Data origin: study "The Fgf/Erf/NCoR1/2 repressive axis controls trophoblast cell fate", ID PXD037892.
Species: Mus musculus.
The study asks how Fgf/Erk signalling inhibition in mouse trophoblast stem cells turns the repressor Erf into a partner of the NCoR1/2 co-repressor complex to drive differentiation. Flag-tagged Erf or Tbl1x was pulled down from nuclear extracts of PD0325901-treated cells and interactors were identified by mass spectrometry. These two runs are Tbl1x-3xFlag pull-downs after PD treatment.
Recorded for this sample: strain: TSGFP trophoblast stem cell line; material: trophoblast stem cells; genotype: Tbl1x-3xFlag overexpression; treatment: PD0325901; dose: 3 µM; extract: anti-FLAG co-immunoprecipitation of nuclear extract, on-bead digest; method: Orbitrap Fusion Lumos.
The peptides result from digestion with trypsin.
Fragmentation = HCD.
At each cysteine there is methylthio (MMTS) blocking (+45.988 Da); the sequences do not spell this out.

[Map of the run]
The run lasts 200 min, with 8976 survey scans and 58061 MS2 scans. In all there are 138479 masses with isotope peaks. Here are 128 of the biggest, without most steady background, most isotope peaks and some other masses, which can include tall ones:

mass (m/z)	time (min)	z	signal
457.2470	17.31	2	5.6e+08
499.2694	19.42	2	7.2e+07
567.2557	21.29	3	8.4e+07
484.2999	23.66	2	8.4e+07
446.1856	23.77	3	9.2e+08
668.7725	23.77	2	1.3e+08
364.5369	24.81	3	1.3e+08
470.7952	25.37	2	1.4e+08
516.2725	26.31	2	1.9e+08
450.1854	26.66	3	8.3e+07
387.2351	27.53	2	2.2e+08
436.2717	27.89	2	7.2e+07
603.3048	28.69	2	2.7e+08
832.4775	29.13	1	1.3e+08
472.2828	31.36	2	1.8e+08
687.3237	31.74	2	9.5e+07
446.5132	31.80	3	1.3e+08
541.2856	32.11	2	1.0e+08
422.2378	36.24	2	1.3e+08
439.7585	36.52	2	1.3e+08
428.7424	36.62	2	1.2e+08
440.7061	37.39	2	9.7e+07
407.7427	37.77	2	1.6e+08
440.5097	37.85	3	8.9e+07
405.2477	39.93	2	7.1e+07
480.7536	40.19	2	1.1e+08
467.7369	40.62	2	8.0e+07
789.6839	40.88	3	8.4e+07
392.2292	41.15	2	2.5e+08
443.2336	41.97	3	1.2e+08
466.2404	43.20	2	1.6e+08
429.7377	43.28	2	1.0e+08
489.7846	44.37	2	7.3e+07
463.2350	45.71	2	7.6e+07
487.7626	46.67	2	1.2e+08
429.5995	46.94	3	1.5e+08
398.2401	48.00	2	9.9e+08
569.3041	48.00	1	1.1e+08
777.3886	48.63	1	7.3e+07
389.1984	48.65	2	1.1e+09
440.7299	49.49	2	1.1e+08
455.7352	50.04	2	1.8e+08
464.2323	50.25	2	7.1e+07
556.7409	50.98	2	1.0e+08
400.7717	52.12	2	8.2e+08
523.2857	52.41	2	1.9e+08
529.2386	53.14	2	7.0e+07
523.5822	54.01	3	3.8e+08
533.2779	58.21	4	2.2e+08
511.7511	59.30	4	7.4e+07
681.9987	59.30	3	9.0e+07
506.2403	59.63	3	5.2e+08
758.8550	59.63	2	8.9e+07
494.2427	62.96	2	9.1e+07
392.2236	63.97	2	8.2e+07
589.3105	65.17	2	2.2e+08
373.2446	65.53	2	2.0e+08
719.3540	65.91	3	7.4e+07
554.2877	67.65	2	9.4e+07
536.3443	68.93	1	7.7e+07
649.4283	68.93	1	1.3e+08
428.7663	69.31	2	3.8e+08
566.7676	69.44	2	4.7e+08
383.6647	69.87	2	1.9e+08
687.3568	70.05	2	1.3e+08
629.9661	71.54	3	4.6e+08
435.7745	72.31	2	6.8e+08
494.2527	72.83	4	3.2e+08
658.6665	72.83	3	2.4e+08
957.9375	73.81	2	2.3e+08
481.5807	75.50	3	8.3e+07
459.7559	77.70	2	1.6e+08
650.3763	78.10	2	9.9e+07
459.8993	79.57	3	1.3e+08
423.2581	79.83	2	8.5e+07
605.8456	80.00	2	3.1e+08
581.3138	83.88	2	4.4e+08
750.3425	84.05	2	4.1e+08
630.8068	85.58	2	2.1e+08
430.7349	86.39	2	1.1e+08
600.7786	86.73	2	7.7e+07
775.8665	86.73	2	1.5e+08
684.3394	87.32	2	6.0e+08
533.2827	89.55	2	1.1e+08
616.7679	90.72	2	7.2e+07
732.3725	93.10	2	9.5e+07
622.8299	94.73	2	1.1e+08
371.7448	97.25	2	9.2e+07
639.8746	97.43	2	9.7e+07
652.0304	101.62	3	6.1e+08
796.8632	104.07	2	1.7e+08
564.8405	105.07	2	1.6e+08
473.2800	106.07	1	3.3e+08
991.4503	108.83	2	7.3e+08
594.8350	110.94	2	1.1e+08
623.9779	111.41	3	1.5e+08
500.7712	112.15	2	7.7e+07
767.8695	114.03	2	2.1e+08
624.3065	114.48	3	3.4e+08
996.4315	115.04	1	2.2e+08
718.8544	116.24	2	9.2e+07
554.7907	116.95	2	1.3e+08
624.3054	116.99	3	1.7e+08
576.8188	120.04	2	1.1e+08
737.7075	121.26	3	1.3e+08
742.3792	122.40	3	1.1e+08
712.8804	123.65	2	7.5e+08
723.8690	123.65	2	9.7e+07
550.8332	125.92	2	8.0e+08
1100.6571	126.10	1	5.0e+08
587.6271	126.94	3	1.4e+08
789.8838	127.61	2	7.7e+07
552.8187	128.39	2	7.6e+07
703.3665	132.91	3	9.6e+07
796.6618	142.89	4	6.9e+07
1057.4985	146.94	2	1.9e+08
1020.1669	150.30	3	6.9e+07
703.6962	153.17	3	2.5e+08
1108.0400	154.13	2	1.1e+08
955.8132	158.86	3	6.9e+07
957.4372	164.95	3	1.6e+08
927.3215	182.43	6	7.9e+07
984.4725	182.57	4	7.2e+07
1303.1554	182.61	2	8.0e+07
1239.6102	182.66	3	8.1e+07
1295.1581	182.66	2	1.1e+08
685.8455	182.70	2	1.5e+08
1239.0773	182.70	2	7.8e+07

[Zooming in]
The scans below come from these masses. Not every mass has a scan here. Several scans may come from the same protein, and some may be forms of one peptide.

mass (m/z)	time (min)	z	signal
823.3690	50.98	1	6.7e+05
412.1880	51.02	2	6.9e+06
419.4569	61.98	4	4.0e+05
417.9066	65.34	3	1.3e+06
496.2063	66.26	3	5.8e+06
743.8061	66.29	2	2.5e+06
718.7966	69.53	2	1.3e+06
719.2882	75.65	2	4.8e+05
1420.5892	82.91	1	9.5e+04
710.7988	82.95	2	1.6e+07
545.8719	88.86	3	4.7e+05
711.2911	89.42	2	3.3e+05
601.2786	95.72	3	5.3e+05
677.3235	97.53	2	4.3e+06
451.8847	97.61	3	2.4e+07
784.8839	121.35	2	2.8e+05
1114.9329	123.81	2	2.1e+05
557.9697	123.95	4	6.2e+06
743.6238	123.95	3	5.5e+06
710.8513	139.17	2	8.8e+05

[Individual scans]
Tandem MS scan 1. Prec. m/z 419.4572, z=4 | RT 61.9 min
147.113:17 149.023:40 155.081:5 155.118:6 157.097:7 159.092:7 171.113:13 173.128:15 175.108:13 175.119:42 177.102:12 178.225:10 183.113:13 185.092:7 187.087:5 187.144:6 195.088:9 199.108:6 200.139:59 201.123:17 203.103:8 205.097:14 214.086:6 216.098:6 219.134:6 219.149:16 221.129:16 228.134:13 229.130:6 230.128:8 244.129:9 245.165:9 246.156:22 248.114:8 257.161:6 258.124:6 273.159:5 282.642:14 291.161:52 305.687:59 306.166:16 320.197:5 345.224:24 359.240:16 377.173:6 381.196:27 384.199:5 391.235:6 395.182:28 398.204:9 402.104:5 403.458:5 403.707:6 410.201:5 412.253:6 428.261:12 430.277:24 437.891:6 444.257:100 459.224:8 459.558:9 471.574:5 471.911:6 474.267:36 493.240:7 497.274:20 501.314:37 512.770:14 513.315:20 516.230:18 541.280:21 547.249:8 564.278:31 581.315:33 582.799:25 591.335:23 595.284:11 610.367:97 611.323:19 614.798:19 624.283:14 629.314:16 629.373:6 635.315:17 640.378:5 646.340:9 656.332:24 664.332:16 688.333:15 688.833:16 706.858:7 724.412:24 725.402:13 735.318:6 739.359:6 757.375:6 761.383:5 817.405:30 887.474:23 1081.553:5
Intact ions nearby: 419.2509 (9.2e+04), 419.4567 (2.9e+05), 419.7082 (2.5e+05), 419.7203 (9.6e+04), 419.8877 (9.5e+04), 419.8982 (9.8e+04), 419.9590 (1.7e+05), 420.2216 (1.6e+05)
Identified fragments:
* 171.11 = a2
* 175.12 = y1
* 199.11 = b2
* 229.13 = y2-NH3
* 246.16 = y2
* 306.17 = y5 2+
* 345.22 = y3
* 403.46 = p-CH4SO 4+
* 403.71 = p-CH4SO 4+ isotope
* 410.20 = y10 3+
* 459.22 = y11 3+
* 459.56 = y11 3+ isotope
* 474.27 = y4
* 512.77 = y8 2+
* 541.28 = y9 2+
* 582.80 = y10-CH4SO 2+
* 611.32 = y5
* 614.80 = y10 2+
* 656.33 = y11-CH4SO 2+
* 688.33 = y11 2+
* 688.83 = y11 2+ isotope
* 724.41 = y6
* 887.47 = y7
* 1081.55 = y9
Hits:
* PTTFM(ox)GHYLHEVAR, confident

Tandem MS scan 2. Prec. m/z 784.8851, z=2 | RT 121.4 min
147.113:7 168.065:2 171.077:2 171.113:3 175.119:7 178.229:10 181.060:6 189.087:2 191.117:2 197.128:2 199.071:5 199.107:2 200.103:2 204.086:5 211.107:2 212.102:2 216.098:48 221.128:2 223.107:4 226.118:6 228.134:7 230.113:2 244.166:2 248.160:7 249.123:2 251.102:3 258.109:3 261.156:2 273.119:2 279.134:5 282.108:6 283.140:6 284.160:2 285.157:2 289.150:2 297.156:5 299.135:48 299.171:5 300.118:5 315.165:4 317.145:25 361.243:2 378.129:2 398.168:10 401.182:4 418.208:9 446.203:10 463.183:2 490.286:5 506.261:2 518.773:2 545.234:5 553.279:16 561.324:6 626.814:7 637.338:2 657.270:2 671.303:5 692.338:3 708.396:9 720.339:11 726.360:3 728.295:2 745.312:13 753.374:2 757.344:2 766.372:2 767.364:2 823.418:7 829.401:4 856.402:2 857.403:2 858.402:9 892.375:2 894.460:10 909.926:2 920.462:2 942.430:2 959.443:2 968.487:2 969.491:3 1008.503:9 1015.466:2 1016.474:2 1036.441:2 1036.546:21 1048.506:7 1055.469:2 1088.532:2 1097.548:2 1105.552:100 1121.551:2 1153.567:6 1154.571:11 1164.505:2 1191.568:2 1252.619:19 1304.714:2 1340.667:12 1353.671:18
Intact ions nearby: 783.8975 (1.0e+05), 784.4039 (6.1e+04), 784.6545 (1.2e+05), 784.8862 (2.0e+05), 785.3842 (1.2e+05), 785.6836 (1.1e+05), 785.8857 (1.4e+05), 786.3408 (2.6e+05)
Identified fragments:
* 147.11 = y1
* 199.07 = b2-NH3
* 212.10 = int PN
* 216.10 = b2
* 221.13 = int TF-CO
* 230.11 = int QT
* 248.16 = y2
* 249.12 = int TF
* 283.14 = int PNA
* 289.15 = a3
* 299.14 = b3-H2O
* 300.12 = b3-NH3
* 317.15 = b3
* 361.24 = y3
* 398.17 = int PNAD
* 446.20 = b4-H2O
* 463.18 = int DFAE
* 490.29 = y4
* 545.23 = int PNADF
* 553.28 = y10 2+
* 561.32 = y5
* 626.81 = y11 2+
* 708.40 = y6
* 823.42 = y7
* 894.46 = y8
* 1008.50 = y9
* 1088.53 = y10-NH3
* 1105.55 = y10
* 1252.62 = y11
* 1353.67 = y12
Hits:
* SQTFPNADFAEITK, confident

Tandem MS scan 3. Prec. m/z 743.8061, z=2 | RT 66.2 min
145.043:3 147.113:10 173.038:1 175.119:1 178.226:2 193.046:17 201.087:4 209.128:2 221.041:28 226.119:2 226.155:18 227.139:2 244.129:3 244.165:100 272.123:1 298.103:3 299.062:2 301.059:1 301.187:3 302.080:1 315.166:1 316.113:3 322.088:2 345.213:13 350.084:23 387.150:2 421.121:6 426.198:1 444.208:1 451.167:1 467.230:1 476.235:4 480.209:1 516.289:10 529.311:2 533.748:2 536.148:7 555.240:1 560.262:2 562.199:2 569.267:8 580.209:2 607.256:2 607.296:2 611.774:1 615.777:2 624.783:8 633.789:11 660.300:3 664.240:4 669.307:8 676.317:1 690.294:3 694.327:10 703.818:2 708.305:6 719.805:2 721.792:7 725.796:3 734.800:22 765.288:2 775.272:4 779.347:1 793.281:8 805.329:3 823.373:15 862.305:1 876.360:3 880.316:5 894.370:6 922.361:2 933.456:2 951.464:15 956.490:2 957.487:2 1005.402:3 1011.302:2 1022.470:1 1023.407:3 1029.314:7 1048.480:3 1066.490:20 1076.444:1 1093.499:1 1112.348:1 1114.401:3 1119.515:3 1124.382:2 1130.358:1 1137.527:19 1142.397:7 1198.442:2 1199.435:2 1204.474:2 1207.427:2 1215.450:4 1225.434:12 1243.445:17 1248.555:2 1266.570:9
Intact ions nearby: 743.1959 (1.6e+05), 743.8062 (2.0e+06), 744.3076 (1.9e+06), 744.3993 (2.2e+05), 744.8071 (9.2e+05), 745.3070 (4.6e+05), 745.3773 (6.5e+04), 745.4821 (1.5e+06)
Identified fragments:
* 147.11 = y1
* 193.05 = a2
* 201.09 = int AE
* 221.04 = b2
* 226.16 = y2-H2O
* 227.14 = y2-NH3
* 244.13 = int DK
* 244.17 = y2
* 272.12 = int AEA
* 298.10 = int EAD-H2O
* 315.17 = int ADK
* 316.11 = int EAD
* 322.09 = a3
* 345.21 = y3
* 350.08 = b3
* 387.15 = int AEAD
* 421.12 = b4
* 444.21 = int EADK
* 451.17 = int SCLT
* 467.23 = y8-H2O 2+
* 476.24 = y8 2+
* 533.75 = y9 2+
* 536.15 = b5
* 560.26 = y10-H2O 2+
* 569.27 = y10 2+
* 607.30 = y5
* 624.78 = y11-H2O 2+
* 633.79 = y11 2+
* 660.30 = y12-H2O 2+
* 664.24 = b6
* 669.31 = y12 2+
* 676.32 = y6-H2O
* 694.33 = y6
* 734.80 = p-H2O 2+
* 765.29 = a7
* 775.27 = b7-H2O
* 793.28 = b7
* 823.37 = y7
* 862.31 = b8-H2O
* 880.32 = b8
* 933.46 = y8-H2O
* 951.46 = y8
* 1011.30 = b9-H2O
* 1029.31 = b9
* 1048.48 = y9-H2O
* 1066.49 = y9
* 1114.40 = a10
* 1119.52 = y10-H2O
* 1124.38 = b10-H2O
* 1137.53 = y10
* 1142.40 = b10
* 1215.45 = a11
* 1225.43 = b11-H2O
* 1243.45 = b11
* 1248.56 = y11-H2O
* 1266.57 = y11
Hits:
* CAEADKESCLTPK, confident

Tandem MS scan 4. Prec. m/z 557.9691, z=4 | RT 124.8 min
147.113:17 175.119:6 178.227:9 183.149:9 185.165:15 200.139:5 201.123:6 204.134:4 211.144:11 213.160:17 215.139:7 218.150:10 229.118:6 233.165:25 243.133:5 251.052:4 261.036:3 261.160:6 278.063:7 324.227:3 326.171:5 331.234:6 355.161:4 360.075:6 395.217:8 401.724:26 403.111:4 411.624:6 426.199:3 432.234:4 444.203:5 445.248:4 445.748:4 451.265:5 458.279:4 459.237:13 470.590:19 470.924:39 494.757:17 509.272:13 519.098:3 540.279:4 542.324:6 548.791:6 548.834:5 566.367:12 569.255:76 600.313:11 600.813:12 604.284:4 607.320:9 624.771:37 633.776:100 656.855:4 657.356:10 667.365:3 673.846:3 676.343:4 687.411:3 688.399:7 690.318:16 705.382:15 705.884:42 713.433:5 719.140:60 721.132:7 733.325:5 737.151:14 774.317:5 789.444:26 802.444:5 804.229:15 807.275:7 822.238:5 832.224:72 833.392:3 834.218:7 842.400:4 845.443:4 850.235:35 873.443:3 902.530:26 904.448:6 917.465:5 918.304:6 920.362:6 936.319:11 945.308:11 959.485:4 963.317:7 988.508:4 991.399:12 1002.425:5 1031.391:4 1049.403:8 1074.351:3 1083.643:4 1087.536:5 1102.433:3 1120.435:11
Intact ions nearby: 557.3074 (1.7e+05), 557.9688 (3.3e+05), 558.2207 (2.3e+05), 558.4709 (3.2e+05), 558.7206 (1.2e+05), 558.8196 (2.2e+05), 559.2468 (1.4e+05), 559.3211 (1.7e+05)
Identified fragments:
* 147.11 = y1
* 200.14 = y2-H2O
* 201.12 = y2-NH3
* 215.14 = int LE-CO
* 218.15 = y2
* 229.12 = int DL
* 243.13 = int LE
* 251.05 = a2
* 261.04 = b2-H2O
* 331.23 = y3
* 360.08 = b6-H2O 2+
* 401.72 = y7 2+
* 459.24 = y8 2+
* 494.76 = y9 2+
* 569.26 = y10 2+
* 624.77 = y11-H2O 2+
* 633.78 = y11 2+
* 687.41 = y6
* 690.32 = y12 2+
* 719.14 = b6-H2O
* 737.15 = b6
* 802.44 = y7
* 822.24 = a7
* 832.22 = b7-H2O
* 850.24 = b7
* 917.47 = y8
* 945.31 = b8-H2O
* 963.32 = b8
* 988.51 = y9
* 1074.35 = b9-H2O
Hits:
* ECCHGDLLECADDRAELAK, confident

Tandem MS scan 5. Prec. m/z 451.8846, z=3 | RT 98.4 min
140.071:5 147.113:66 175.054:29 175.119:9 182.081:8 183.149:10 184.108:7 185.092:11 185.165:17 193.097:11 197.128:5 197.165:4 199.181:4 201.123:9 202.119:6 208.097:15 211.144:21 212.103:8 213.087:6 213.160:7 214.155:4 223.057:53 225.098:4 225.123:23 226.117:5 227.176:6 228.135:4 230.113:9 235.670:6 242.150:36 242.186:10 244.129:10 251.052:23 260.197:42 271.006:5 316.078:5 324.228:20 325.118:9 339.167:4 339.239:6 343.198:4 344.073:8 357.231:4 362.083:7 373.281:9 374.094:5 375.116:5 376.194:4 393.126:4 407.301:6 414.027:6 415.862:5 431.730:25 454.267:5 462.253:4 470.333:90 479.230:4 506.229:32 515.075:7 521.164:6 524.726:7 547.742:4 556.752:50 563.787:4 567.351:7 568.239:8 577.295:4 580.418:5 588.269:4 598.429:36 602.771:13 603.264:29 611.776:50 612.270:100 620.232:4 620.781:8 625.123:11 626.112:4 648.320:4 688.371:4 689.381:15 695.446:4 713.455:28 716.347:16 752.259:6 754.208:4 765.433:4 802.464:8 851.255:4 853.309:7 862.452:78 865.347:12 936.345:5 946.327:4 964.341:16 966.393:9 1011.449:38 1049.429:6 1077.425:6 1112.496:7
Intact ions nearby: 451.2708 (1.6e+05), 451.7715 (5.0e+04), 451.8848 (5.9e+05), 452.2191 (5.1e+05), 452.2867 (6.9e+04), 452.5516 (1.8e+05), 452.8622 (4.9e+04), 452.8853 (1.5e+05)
Identified fragments:
* 147.11 = y1
* 183.15 = int PL-CO
* 199.18 = int LL-CO
* 202.12 = int QT-CO
* 211.14 = int PL
* 212.10 = int QT-H2O
* 214.16 = a2
* 223.06 = int TC-CO
* 225.12 = b2-NH3
* 227.18 = int LL
* 230.11 = int QT
* 235.67 = y4 2+
* 242.15 = b2
* 242.19 = y2-H2O
* 244.13 = int DK
* 251.05 = int TC
* 260.20 = y2
* 324.23 = int PLL
* 339.24 = int KPL
* 343.20 = b3
* 357.23 = y6 2+
* 373.28 = y3
* 393.13 = int CDK
* 414.03 = int CCD
* 431.73 = y7 2+
* 454.27 = int DKPL
* 470.33 = y4
* 506.23 = y8 2+
* 515.08 = int TCCD
* 547.74 = y9-H2O 2+
* 556.75 = y9 2+
* 598.43 = y5
* 611.78 = y10-H2O 2+
* 612.27 = y10-NH3 2+
* 620.78 = y10 2+
* 695.45 = y6-H2O
* 713.46 = y6
* 862.45 = y7
* 964.34 = b8-NH3
* 1011.45 = y8
* 1077.43 = b9-NH3
* 1112.50 = y9
Hits:
* LQTCCDKPLLK, confident

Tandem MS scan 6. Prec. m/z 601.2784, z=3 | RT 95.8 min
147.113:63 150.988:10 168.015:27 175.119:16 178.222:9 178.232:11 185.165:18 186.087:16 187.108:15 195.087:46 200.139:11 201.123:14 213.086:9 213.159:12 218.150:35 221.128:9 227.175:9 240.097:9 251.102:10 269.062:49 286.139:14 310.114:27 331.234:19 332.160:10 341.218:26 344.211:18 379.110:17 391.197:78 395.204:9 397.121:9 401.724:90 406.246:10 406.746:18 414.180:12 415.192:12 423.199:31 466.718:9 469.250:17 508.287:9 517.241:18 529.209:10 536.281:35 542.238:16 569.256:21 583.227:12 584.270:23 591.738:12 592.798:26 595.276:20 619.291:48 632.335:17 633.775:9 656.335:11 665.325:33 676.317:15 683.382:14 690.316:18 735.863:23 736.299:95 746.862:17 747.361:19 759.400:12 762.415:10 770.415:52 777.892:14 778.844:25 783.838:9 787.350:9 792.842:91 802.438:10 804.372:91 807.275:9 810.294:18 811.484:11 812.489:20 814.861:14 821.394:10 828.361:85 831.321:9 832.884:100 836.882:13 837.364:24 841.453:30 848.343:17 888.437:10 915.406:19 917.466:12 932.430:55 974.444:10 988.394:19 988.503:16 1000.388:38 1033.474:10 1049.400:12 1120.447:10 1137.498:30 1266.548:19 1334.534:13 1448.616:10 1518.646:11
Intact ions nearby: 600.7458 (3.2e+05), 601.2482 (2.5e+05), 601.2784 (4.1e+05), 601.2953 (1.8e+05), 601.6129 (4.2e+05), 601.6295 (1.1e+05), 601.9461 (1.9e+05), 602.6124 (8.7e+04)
Compared with scan 4, this peptide measures about 427.03 Da lighter. Recurring here: that scan's y3, y7, y7 2+, y8, y9, y10 2+, y11 2+ and y12 2+. Moved by the same mass: that scan's b6 to 310.11 (b3 here), b7 to 423.20 (b4 here), b8 to 536.28 (b5 here).
Identified fragments:
* 147.11 = y1
* 195.09 = b2
* 200.14 = y2-H2O
* 201.12 = y2-NH3
* 218.15 = y2
* 227.18 = int LL
* 286.14 = int GDL
* 310.11 = b3
* 331.23 = y3
* 344.21 = y6 2+
* 395.20 = a4
* 401.72 = y7 2+
* 423.20 = b4
* 508.29 = a5
* 536.28 = b5
* 569.26 = y10 2+
* 595.28 = p-H2O 3+
* 633.78 = y11 2+
* 665.33 = b6
* 690.32 = y12 2+
* 736.30 = b13 2+
* 746.86 = y13 2+
* 747.36 = y13 2+ isotope
* 783.84 = b14-H2O 2+
* 792.84 = b14 2+
* 802.44 = y7
* 804.37 = y14 2+
* 828.36 = b15 2+
* 832.88 = y15 2+
* 917.47 = y8
* 988.50 = y9
* 1000.39 = b9
* 1137.50 = y10
* 1266.55 = y11
Hits:
* HGDLLECADDRAELAK, confident

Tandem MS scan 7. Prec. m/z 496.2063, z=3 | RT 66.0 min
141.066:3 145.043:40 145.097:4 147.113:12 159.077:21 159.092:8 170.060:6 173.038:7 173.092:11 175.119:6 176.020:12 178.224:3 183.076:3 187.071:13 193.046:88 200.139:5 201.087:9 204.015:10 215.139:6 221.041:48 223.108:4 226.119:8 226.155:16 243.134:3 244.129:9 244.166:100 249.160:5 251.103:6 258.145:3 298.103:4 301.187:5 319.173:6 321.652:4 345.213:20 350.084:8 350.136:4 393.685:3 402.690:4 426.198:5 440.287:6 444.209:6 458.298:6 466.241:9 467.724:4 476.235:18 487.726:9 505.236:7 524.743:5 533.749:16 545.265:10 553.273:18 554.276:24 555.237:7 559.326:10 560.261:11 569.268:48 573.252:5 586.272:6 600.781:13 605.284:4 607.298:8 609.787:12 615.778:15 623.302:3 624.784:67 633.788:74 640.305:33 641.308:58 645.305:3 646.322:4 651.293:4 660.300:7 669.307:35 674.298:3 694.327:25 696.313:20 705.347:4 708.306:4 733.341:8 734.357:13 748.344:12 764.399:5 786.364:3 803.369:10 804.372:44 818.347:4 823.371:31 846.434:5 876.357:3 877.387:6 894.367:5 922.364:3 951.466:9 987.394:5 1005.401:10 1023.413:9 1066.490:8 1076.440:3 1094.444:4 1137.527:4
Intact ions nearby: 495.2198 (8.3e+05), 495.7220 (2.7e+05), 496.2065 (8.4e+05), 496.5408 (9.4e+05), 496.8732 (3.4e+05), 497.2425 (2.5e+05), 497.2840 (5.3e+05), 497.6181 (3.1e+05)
Same neutral mass as scan 3, at another charge and at about the same time. The peaks in common include scan 3's y8, y8 2+, y9, y9 2+, y10, y10 2+, y11 2+ and y12 2+.
Identified fragments:
* 147.11 = y1
* 159.08 = int AD-CO
* 173.09 = int AE-CO
* 183.08 = int AE-H2O
* 187.07 = int AD
* 193.05 = a2
* 201.09 = int AE
* 215.14 = int LT
* 221.04 = b2
* 226.16 = y2-H2O
* 244.13 = int DK
* 244.17 = y2
* 258.15 = int KE
* 345.21 = y3
* 350.08 = b3
* 440.29 = y4-H2O
* 444.21 = int EADK
* 458.30 = y4
* 467.72 = y8-NH3 2+
* 476.24 = y8 2+
* 524.74 = y9-H2O 2+
* 533.75 = y9 2+
* 560.26 = y10-H2O 2+
* 569.27 = y10 2+
* 607.30 = y5
* 624.78 = y11-H2O 2+
* 633.79 = y11 2+
* 660.30 = y12-H2O 2+
* 669.31 = y12 2+
* 694.33 = y6
* 823.37 = y7
* 951.47 = y8
* 1066.49 = y9
* 1137.53 = y10
Hits:
* CAEADKESCLTPK, confident

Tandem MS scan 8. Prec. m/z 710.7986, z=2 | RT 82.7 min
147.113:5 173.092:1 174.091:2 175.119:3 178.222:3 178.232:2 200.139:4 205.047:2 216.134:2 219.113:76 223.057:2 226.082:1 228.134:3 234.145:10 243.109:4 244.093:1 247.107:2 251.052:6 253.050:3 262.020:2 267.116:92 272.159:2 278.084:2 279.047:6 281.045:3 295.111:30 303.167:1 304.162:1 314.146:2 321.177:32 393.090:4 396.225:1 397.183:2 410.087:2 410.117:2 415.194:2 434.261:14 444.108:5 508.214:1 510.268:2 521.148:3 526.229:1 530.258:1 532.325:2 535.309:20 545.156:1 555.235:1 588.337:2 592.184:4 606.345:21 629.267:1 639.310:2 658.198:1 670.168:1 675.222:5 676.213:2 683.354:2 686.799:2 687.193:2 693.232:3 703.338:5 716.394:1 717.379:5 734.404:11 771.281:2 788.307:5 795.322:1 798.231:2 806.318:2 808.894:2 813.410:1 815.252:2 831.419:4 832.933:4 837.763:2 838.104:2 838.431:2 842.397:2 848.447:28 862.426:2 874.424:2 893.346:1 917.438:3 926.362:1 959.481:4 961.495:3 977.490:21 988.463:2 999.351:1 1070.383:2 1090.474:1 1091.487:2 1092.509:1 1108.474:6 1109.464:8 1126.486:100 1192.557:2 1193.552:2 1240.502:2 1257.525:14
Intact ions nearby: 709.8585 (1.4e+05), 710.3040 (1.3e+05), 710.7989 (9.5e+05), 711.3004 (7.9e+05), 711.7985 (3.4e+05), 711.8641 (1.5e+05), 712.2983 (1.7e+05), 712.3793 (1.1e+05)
Identified fragments:
* 147.11 = y1
* 173.09 = int AT
* 216.13 = y2-H2O
* 226.08 = int EN-H2O
* 234.15 = y2
* 243.11 = int NQ
* 244.09 = int EN
* 251.05 = int CE-CO
* 253.05 = int MC-CO
* 267.12 = a2
* 279.05 = int CE
* 281.05 = int MC
* 295.11 = b2
* 303.17 = y3-H2O
* 314.15 = int NQA
* 321.18 = y3
* 393.09 = int CEN
* 410.09 = int MCE
* 415.19 = int NQAT
* 434.26 = y4
* 444.11 = b3
* 521.15 = int CENQ
* 535.31 = y5
* 555.24 = y10-NH3 2+
* 588.34 = y6-H2O
* 606.35 = y6
* 629.27 = y11 2+
* 670.17 = b5-NH3
* 687.19 = b5
* 716.39 = y7-H2O
* 717.38 = y7-NH3
* 734.40 = y7
* 798.23 = b6-NH3
* 815.25 = b6
* 831.42 = y8-NH3
* 848.45 = y8
* 959.48 = y9-H2O
* 977.49 = y9
* 1108.47 = y10-H2O
* 1109.46 = y10-NH3
* 1126.49 = y10
* 1240.50 = y11-NH3
* 1257.53 = y11
Hits:
* YMCENQATISSK, confident

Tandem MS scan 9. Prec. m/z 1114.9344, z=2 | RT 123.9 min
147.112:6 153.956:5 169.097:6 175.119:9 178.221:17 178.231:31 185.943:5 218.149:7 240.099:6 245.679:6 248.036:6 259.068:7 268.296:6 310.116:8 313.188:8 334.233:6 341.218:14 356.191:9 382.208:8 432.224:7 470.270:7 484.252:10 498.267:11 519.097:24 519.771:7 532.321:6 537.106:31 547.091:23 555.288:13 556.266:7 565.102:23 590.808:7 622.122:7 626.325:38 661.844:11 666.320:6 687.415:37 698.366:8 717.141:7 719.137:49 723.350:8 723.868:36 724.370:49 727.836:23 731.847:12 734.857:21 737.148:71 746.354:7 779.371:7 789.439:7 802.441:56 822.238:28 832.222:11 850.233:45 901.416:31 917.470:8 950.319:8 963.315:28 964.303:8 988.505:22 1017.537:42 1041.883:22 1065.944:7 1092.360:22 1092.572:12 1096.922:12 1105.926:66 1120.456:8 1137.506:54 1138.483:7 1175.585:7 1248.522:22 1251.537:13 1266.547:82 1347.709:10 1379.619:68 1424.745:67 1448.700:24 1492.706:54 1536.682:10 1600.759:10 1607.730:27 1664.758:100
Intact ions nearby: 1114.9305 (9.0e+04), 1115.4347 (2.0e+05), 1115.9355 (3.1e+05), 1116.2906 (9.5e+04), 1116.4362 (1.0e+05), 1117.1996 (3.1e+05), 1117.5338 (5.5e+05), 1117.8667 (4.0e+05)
The same neutral mass as scan 4, in a different charge state. Shared peaks include that scan's b7, b8, y1, y2, y6, y7, y8 and y9.
Identified fragments:
* 147.11 = y1
* 218.15 = y2
* 310.12 = int HGD
* 470.27 = int RAEL
* 537.11 = a4
* 547.09 = b4-H2O
* 565.10 = b4
* 622.12 = b5
* 687.42 = y6
* 719.14 = b6-H2O
* 737.15 = b6
* 802.44 = y7
* 822.24 = a7
* 832.22 = b7-H2O
* 850.23 = b7
* 901.42 = y16 2+
* 917.47 = y8
* 963.32 = b8
* 988.51 = y9
* 1041.88 = b18 2+
* 1092.36 = b9
* 1105.93 = p-H2O 2+
* 1137.51 = y10
* 1248.52 = y11-H2O
* 1266.55 = y11
* 1379.62 = y12
* 1492.71 = y13
* 1607.73 = y14
* 1664.76 = y15
Hits:
* ECCHGDLLECADDRAELAK, confident

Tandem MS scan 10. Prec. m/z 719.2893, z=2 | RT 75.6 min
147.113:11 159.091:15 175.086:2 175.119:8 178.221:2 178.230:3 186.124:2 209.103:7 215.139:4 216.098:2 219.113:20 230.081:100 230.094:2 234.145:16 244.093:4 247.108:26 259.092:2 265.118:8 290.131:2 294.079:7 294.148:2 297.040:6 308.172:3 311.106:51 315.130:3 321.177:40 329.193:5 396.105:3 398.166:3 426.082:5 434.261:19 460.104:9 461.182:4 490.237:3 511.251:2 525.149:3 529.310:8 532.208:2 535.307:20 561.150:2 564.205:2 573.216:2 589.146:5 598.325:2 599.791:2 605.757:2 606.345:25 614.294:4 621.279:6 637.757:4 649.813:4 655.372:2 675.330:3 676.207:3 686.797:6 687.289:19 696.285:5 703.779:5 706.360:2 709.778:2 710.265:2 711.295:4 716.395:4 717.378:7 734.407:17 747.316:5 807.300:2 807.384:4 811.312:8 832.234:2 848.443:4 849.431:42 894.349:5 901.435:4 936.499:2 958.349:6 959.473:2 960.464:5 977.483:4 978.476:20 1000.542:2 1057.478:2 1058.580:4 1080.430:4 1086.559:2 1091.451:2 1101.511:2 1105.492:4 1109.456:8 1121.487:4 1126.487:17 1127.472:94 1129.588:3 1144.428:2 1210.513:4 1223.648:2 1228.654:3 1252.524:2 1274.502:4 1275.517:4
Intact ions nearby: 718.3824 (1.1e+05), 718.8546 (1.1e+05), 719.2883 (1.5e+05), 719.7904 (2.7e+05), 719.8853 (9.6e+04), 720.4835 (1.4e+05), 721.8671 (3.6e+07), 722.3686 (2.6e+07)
Compared with scan 8, the neutral mass is about 16.98 Da heavier. Shared peaks include scan 8's y1, y2, y3, y4, y5, y6 and y7. Moved by the same mass, divided by the ion's charge: scan 8's b6 to 832.23, y11 to 1274.50, y11 2+ to 637.76.
Identified fragments:
* 147.11 = y1
* 215.14 = int TI
* 216.10 = int N(deam)Q-CO
* 234.15 = y2
* 244.09 = int N(deam)Q
* 247.11 = b2-CH4SO
* 297.04 = int M(ox)C
* 311.11 = b2
* 315.13 = int N(deam)QA
* 321.18 = y3
* 396.11 = b3-CH4SO
* 426.08 = int M(ox)CE
* 434.26 = y4
* 460.10 = b3
* 525.15 = b4-CH4SO
* 535.31 = y5
* 561.15 = a4
* 589.15 = b4
* 605.76 = y11-CH4SO 2+
* 606.35 = y6
* 637.76 = y11 2+
* 687.29 = p-CH4SO 2+
* 716.40 = y7-H2O
* 717.38 = y7-NH3
* 734.41 = y7
* 832.23 = b6
* 849.43 = y8
* 960.46 = y9-H2O
* 978.48 = y9
* 1109.46 = y10-H2O
* 1127.47 = y10
* 1210.51 = y11-CH4SO
* 1274.50 = y11
Hits:
* YM(ox)CEN(deam)QATISSK, confident

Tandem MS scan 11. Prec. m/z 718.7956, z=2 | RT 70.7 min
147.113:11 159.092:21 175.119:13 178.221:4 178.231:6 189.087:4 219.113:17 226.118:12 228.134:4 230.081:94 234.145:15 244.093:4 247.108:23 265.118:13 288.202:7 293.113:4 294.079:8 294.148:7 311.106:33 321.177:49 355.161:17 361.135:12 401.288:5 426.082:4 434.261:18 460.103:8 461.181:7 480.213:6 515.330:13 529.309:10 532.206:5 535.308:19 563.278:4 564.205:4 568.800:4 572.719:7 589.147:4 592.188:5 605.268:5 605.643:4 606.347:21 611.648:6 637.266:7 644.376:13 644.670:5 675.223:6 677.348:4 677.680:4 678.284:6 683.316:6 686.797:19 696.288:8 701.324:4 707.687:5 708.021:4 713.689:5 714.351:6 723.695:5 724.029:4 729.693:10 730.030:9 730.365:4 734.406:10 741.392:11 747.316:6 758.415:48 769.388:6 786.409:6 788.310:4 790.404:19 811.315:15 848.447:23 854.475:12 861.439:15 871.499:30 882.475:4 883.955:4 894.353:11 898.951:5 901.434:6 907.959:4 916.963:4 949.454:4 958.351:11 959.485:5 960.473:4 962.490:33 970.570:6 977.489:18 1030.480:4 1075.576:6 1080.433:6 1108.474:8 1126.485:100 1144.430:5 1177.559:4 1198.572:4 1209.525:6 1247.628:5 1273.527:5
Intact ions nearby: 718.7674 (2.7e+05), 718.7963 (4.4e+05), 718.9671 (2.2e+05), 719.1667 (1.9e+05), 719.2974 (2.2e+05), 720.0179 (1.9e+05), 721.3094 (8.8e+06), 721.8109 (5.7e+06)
Relative to scan 10, this peptide measures about 0.99 Da lighter. The peaks in common include that scan's b4, y1, y2, y3, y4, y5, y6 and y7. Shifted by that mass, divided by the ion's charge: scan 10's y8 to 848.45, y9 to 977.49, y10 to 1126.49, y11 to 1273.53, y11 2+ to 637.27.
Identified fragments:
* 147.11 = y1
* 234.15 = y2
* 247.11 = b2-CH4SO
* 311.11 = b2
* 321.18 = y3
* 426.08 = int M(ox)CE
* 434.26 = y4
* 460.10 = b3
* 535.31 = y5
* 589.15 = b4
* 605.27 = y11-CH4SO 2+
* 606.35 = y6
* 637.27 = y11 2+
* 686.80 = p-CH4SO 2+
* 734.41 = y7
* 848.45 = y8
* 959.49 = y9-H2O
* 977.49 = y9
* 1108.47 = y10-H2O
* 1126.49 = y10
* 1209.53 = y11-CH4SO
* 1273.53 = y11
Hits:
* YM(ox)CENQATISSK, confident

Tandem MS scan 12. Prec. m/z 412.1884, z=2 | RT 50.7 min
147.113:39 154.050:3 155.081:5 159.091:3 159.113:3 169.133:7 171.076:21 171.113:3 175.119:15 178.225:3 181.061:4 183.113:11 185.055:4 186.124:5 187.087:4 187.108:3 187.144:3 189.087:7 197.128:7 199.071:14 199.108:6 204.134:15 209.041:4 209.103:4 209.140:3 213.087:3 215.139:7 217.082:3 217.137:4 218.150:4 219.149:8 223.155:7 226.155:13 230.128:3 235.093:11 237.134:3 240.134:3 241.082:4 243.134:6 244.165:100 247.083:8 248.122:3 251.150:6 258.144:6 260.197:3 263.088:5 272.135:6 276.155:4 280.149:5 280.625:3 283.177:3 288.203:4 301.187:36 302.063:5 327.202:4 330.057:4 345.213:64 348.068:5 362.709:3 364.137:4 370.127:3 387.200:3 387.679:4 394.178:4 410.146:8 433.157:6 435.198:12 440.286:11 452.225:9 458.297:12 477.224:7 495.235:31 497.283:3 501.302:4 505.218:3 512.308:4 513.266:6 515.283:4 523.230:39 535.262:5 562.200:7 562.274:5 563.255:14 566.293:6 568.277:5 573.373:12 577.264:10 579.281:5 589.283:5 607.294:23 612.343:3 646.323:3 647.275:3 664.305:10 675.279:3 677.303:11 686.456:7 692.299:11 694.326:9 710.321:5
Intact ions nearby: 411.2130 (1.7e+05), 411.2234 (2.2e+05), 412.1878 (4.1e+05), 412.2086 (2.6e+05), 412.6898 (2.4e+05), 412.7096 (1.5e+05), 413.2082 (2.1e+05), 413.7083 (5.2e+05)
Compared with scan 7, this peptide measures about 663.23 Da lighter. Shared peaks include that scan's y1, y2, y3, y4, y5 and y6.
Identified fragments:
* 147.11 = y1
* 189.09 = a2
* 199.07 = b2-H2O
* 217.08 = b2
* 226.16 = y2-H2O
* 244.17 = y2
* 327.20 = y3-H2O
* 345.21 = y3
* 348.07 = b3-H2O
* 364.14 = int CLT
* 440.29 = y4-H2O
* 458.30 = y4
* 562.20 = b5-H2O
* 589.28 = y5-H2O
* 607.29 = y5
* 677.30 = y6-NH3
* 694.33 = y6
Hits:
* ESCLTPK, confident

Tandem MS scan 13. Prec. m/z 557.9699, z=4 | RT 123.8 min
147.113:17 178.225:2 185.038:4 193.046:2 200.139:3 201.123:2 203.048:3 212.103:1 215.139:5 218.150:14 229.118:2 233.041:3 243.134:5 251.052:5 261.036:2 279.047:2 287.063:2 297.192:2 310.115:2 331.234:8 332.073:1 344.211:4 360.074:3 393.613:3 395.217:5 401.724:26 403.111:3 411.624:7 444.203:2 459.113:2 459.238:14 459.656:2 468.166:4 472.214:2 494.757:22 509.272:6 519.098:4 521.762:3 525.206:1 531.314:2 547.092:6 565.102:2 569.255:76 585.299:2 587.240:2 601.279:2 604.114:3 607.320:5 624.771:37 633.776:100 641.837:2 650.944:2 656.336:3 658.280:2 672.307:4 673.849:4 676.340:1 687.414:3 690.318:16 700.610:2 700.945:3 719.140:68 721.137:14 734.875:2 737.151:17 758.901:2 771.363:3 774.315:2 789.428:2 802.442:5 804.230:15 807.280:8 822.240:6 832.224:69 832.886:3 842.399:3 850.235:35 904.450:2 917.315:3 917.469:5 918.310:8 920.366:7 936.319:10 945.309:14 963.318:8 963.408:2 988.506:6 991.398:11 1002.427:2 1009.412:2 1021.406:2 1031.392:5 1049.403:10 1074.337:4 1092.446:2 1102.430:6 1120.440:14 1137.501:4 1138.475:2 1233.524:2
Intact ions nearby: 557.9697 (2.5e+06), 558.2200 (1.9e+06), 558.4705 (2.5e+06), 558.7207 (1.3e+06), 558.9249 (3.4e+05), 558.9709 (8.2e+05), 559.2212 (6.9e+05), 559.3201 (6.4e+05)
Same precursor as scan 4. Shared peaks include scan 4's y7 2+, y8, y8 2+, y9, y9 2+, y10 2+, y11 2+ and y12 2+.
Identified fragments:
* 147.11 = y1
* 200.14 = y2-H2O
* 201.12 = y2-NH3
* 215.14 = int LE-CO
* 218.15 = y2
* 229.12 = int DL
* 243.13 = int LE
* 251.05 = a2
* 261.04 = b2-H2O
* 279.05 = b2
* 287.06 = int CH
* 310.12 = int HGD
* 331.23 = y3
* 344.21 = y6 2+
* 360.07 = b6-H2O 2+
* 401.72 = y7 2+
* 459.11 = int CHGD
* 459.24 = y8 2+
* 472.21 = int DRAE
* 494.76 = y9 2+
* 531.31 = y5
* 547.09 = b4-H2O
* 565.10 = b4
* 569.26 = y10 2+
* 601.28 = y16 3+
* 604.11 = b5-H2O
* 624.77 = y11-H2O 2+
* 633.78 = y11 2+
* 650.94 = y17 3+
* 687.41 = y6
* 690.32 = y12 2+
* 700.61 = y18 3+
* 700.95 = y18 3+ isotope
* 719.14 = b6-H2O
* 737.15 = b6
* 802.44 = y7
* 822.24 = a7
* 832.22 = b7-H2O
* 832.89 = y15 2+
* 850.24 = b7
* 917.47 = y8
* 945.31 = b8-H2O
* 963.32 = b8
* 988.51 = y9
* 1137.50 = y10
Hits:
* ECCHGDLLECADDRAELAK, confident

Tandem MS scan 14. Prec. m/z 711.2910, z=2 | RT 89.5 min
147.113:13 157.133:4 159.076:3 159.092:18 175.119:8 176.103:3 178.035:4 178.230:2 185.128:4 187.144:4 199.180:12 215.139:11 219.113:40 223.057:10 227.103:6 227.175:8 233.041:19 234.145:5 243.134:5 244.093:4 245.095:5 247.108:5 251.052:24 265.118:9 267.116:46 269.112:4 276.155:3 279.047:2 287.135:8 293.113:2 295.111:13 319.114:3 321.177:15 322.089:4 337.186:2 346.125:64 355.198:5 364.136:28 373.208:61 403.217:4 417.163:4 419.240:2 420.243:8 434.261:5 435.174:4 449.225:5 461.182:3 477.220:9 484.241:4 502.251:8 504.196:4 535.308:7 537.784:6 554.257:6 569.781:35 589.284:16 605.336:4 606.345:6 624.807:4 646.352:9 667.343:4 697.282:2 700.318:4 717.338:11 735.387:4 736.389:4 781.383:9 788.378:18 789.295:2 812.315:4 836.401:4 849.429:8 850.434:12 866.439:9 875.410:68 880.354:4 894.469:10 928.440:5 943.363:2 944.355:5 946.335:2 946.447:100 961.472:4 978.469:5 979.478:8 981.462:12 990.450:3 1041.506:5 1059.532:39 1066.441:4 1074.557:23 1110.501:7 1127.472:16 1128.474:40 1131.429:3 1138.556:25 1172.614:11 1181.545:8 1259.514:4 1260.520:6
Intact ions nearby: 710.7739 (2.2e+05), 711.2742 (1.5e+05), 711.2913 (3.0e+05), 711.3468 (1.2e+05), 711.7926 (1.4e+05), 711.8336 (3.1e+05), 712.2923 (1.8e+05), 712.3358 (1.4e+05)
Relative to scan 8, the neutral mass is about 0.98 Da heavier. Recurring here: scan 8's b2, y1, y2, y3, y4, y5 and y6. Moved by the same mass: scan 8's y7 to 735.39, y8 to 849.43, y9 to 978.47, y10 to 1127.47.
Identified fragments:
* 147.11 = y1
* 234.15 = y2
* 267.12 = a2
* 295.11 = b2
* 321.18 = y3
* 434.26 = y4
* 535.31 = y5
* 606.35 = y6
* 735.39 = y7
* 849.43 = y8
* 978.47 = y9
* 1127.47 = y10
Hits:
* YMCENQ(deam)ATISSK, leaning
* YMCEN(deam)QATISSK, doubtful
The site of the modification is ambiguous.

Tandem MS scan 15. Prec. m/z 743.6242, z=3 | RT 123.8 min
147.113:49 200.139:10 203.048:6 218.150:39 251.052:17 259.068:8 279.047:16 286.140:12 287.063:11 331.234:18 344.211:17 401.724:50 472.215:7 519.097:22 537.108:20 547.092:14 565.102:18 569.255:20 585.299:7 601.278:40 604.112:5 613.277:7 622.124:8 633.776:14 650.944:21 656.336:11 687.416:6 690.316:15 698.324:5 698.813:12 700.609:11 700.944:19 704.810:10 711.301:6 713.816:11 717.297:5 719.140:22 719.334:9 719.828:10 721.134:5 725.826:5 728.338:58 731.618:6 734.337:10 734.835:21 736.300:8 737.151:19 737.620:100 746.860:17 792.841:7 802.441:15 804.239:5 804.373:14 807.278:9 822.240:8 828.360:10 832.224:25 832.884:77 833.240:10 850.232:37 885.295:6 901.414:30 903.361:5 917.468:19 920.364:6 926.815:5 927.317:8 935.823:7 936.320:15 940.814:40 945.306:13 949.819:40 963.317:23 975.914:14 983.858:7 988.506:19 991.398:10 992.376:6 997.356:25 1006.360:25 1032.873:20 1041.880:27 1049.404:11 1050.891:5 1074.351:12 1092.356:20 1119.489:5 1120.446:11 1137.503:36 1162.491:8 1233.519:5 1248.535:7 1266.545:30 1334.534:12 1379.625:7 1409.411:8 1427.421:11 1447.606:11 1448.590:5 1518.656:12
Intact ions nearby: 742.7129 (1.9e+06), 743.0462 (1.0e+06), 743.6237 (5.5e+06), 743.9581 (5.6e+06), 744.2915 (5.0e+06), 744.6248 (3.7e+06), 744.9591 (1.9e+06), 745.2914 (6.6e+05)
The same neutral mass as scan 13, at another charge and at about the same time. The peaks in common include that scan's y10, y10 2+, y11 2+, y12 2+, y15 2+, y16 3+, y17 3+ and y18 3+.
Identified fragments:
* 147.11 = y1
* 200.14 = y2-H2O
* 218.15 = y2
* 251.05 = a2
* 259.07 = int CH-CO
* 279.05 = b2
* 286.14 = int GDL
* 287.06 = int CH
* 331.23 = y3
* 344.21 = y6 2+
* 401.72 = y7 2+
* 472.22 = int DRAE
* 537.11 = a4
* 547.09 = b4-H2O
* 565.10 = b4
* 569.26 = y10 2+
* 601.28 = y16 3+
* 604.11 = b5-H2O
* 622.12 = b5
* 633.78 = y11 2+
* 650.94 = y17 3+
* 687.42 = y6
* 690.32 = y12 2+
* 700.61 = y18 3+
* 700.94 = y18 3+ isotope
* 719.14 = b6-H2O
* 737.15 = b6
* 737.62 = p-H2O 3+
* 746.86 = y13 2+
* 802.44 = y7
* 804.37 = y14 2+
* 822.24 = a7
* 832.22 = b7-H2O
* 832.88 = y15 2+
* 850.23 = b7
* 885.30 = b15 2+
* 901.41 = y16 2+
* 917.47 = y8
* 940.81 = b16-H2O 2+
* 945.31 = b8-H2O
* 949.82 = b16 2+
* 963.32 = b8
* 975.91 = y17 2+
* 988.51 = y9
* 997.36 = b17-H2O 2+
* 1006.36 = b17 2+
* 1032.87 = b18-H2O 2+
* 1041.88 = b18 2+
* 1074.35 = b9-H2O
* 1092.36 = b9
* 1119.49 = y10-H2O
* 1137.50 = y10
* 1248.54 = y11-H2O
* 1266.55 = y11
* 1379.63 = y12
* 1409.41 = b12-H2O
* 1427.42 = b12
Hits:
* ECCHGDLLECADDRAELAK, confident

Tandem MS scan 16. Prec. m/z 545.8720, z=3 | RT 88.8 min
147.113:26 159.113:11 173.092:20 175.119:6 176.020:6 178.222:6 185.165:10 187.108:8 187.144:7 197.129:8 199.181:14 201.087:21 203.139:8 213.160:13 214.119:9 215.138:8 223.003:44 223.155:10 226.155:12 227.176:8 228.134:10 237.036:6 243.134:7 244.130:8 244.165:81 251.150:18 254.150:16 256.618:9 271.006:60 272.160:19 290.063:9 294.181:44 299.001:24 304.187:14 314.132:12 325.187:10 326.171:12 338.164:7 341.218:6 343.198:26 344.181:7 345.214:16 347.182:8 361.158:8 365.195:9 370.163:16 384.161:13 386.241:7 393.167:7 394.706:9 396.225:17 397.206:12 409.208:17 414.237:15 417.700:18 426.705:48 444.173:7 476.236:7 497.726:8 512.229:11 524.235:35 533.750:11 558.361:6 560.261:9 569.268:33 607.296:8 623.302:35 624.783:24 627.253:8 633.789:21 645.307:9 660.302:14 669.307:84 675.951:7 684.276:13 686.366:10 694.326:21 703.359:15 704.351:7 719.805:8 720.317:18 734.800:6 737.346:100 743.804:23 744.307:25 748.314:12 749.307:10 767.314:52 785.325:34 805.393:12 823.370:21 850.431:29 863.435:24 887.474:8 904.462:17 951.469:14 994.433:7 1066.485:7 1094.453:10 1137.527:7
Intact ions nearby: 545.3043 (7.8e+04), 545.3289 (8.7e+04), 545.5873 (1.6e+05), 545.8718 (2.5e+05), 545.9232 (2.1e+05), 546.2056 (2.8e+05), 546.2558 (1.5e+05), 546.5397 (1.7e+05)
Relative to scan 3, the neutral mass is about 149.00 Da heavier. Shared peaks include that scan's y8, y8 2+, y9, y9 2+, y10, y10 2+, y11 2+ and y12 2+.
Identified fragments:
* 147.11 = y1
* 226.16 = y2-H2O
* 244.17 = y2
* 271.01 = a2
* 299.00 = b2
* 345.21 = y3
* 476.24 = y8 2+
* 533.75 = y9 2+
* 560.26 = y10-H2O 2+
* 569.27 = y10 2+
* 607.30 = y5
* 624.78 = y11-H2O 2+
* 633.79 = y11 2+
* 660.30 = y12-H2O 2+
* 669.31 = y12 2+
* 694.33 = y6
* 734.80 = y13-H2O 2+
* 743.80 = y13 2+
* 744.31 = y13 2+ isotope
* 823.37 = y7
* 951.47 = y8
* 1066.49 = y9
* 1137.53 = y10
Hits:
* CCAEADKESCLTPK, confident

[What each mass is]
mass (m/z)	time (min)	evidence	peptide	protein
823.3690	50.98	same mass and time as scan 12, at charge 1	ESCLTPK	Alb
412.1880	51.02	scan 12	ESCLTPK	Alb
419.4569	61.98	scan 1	PTTFM(ox)GHYLHEVAR	Alb
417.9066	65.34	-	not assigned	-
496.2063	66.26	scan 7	CAEADKESCLTPK	Alb
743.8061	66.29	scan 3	CAEADKESCLTPK	Alb
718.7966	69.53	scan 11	YM(ox)CENQATISSK	Alb
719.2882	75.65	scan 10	YM(ox)CEN(deam)QATISSK	Alb
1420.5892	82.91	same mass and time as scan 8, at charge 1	YMCENQATISSK	Alb
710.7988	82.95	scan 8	YMCENQATISSK	Alb
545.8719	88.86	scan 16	CCAEADKESCLTPK	Alb
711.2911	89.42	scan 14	YMCENQ(deam)ATISSK (site uncertain)	Alb
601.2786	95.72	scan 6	HGDLLECADDRAELAK	Alb
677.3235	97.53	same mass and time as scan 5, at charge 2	LQTCCDKPLLK	Alb
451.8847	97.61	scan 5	LQTCCDKPLLK	Alb
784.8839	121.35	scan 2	SQTFPNADFAEITK	Alb
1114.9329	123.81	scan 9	ECCHGDLLECADDRAELAK	Alb
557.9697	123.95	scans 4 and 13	ECCHGDLLECADDRAELAK	Alb
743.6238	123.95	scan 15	ECCHGDLLECADDRAELAK	Alb
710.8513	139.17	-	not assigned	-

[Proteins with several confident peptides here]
- Scans 1, 2, 3, 4, 5, 6, 7, 8, 9, 10, 11, 12, 13, 14, 15 and 16: 9 peptides of Albumin (Alb, P07724). These scans cover residues 155-168, 192-205, 244-257 and 268-309 of its 608 residues.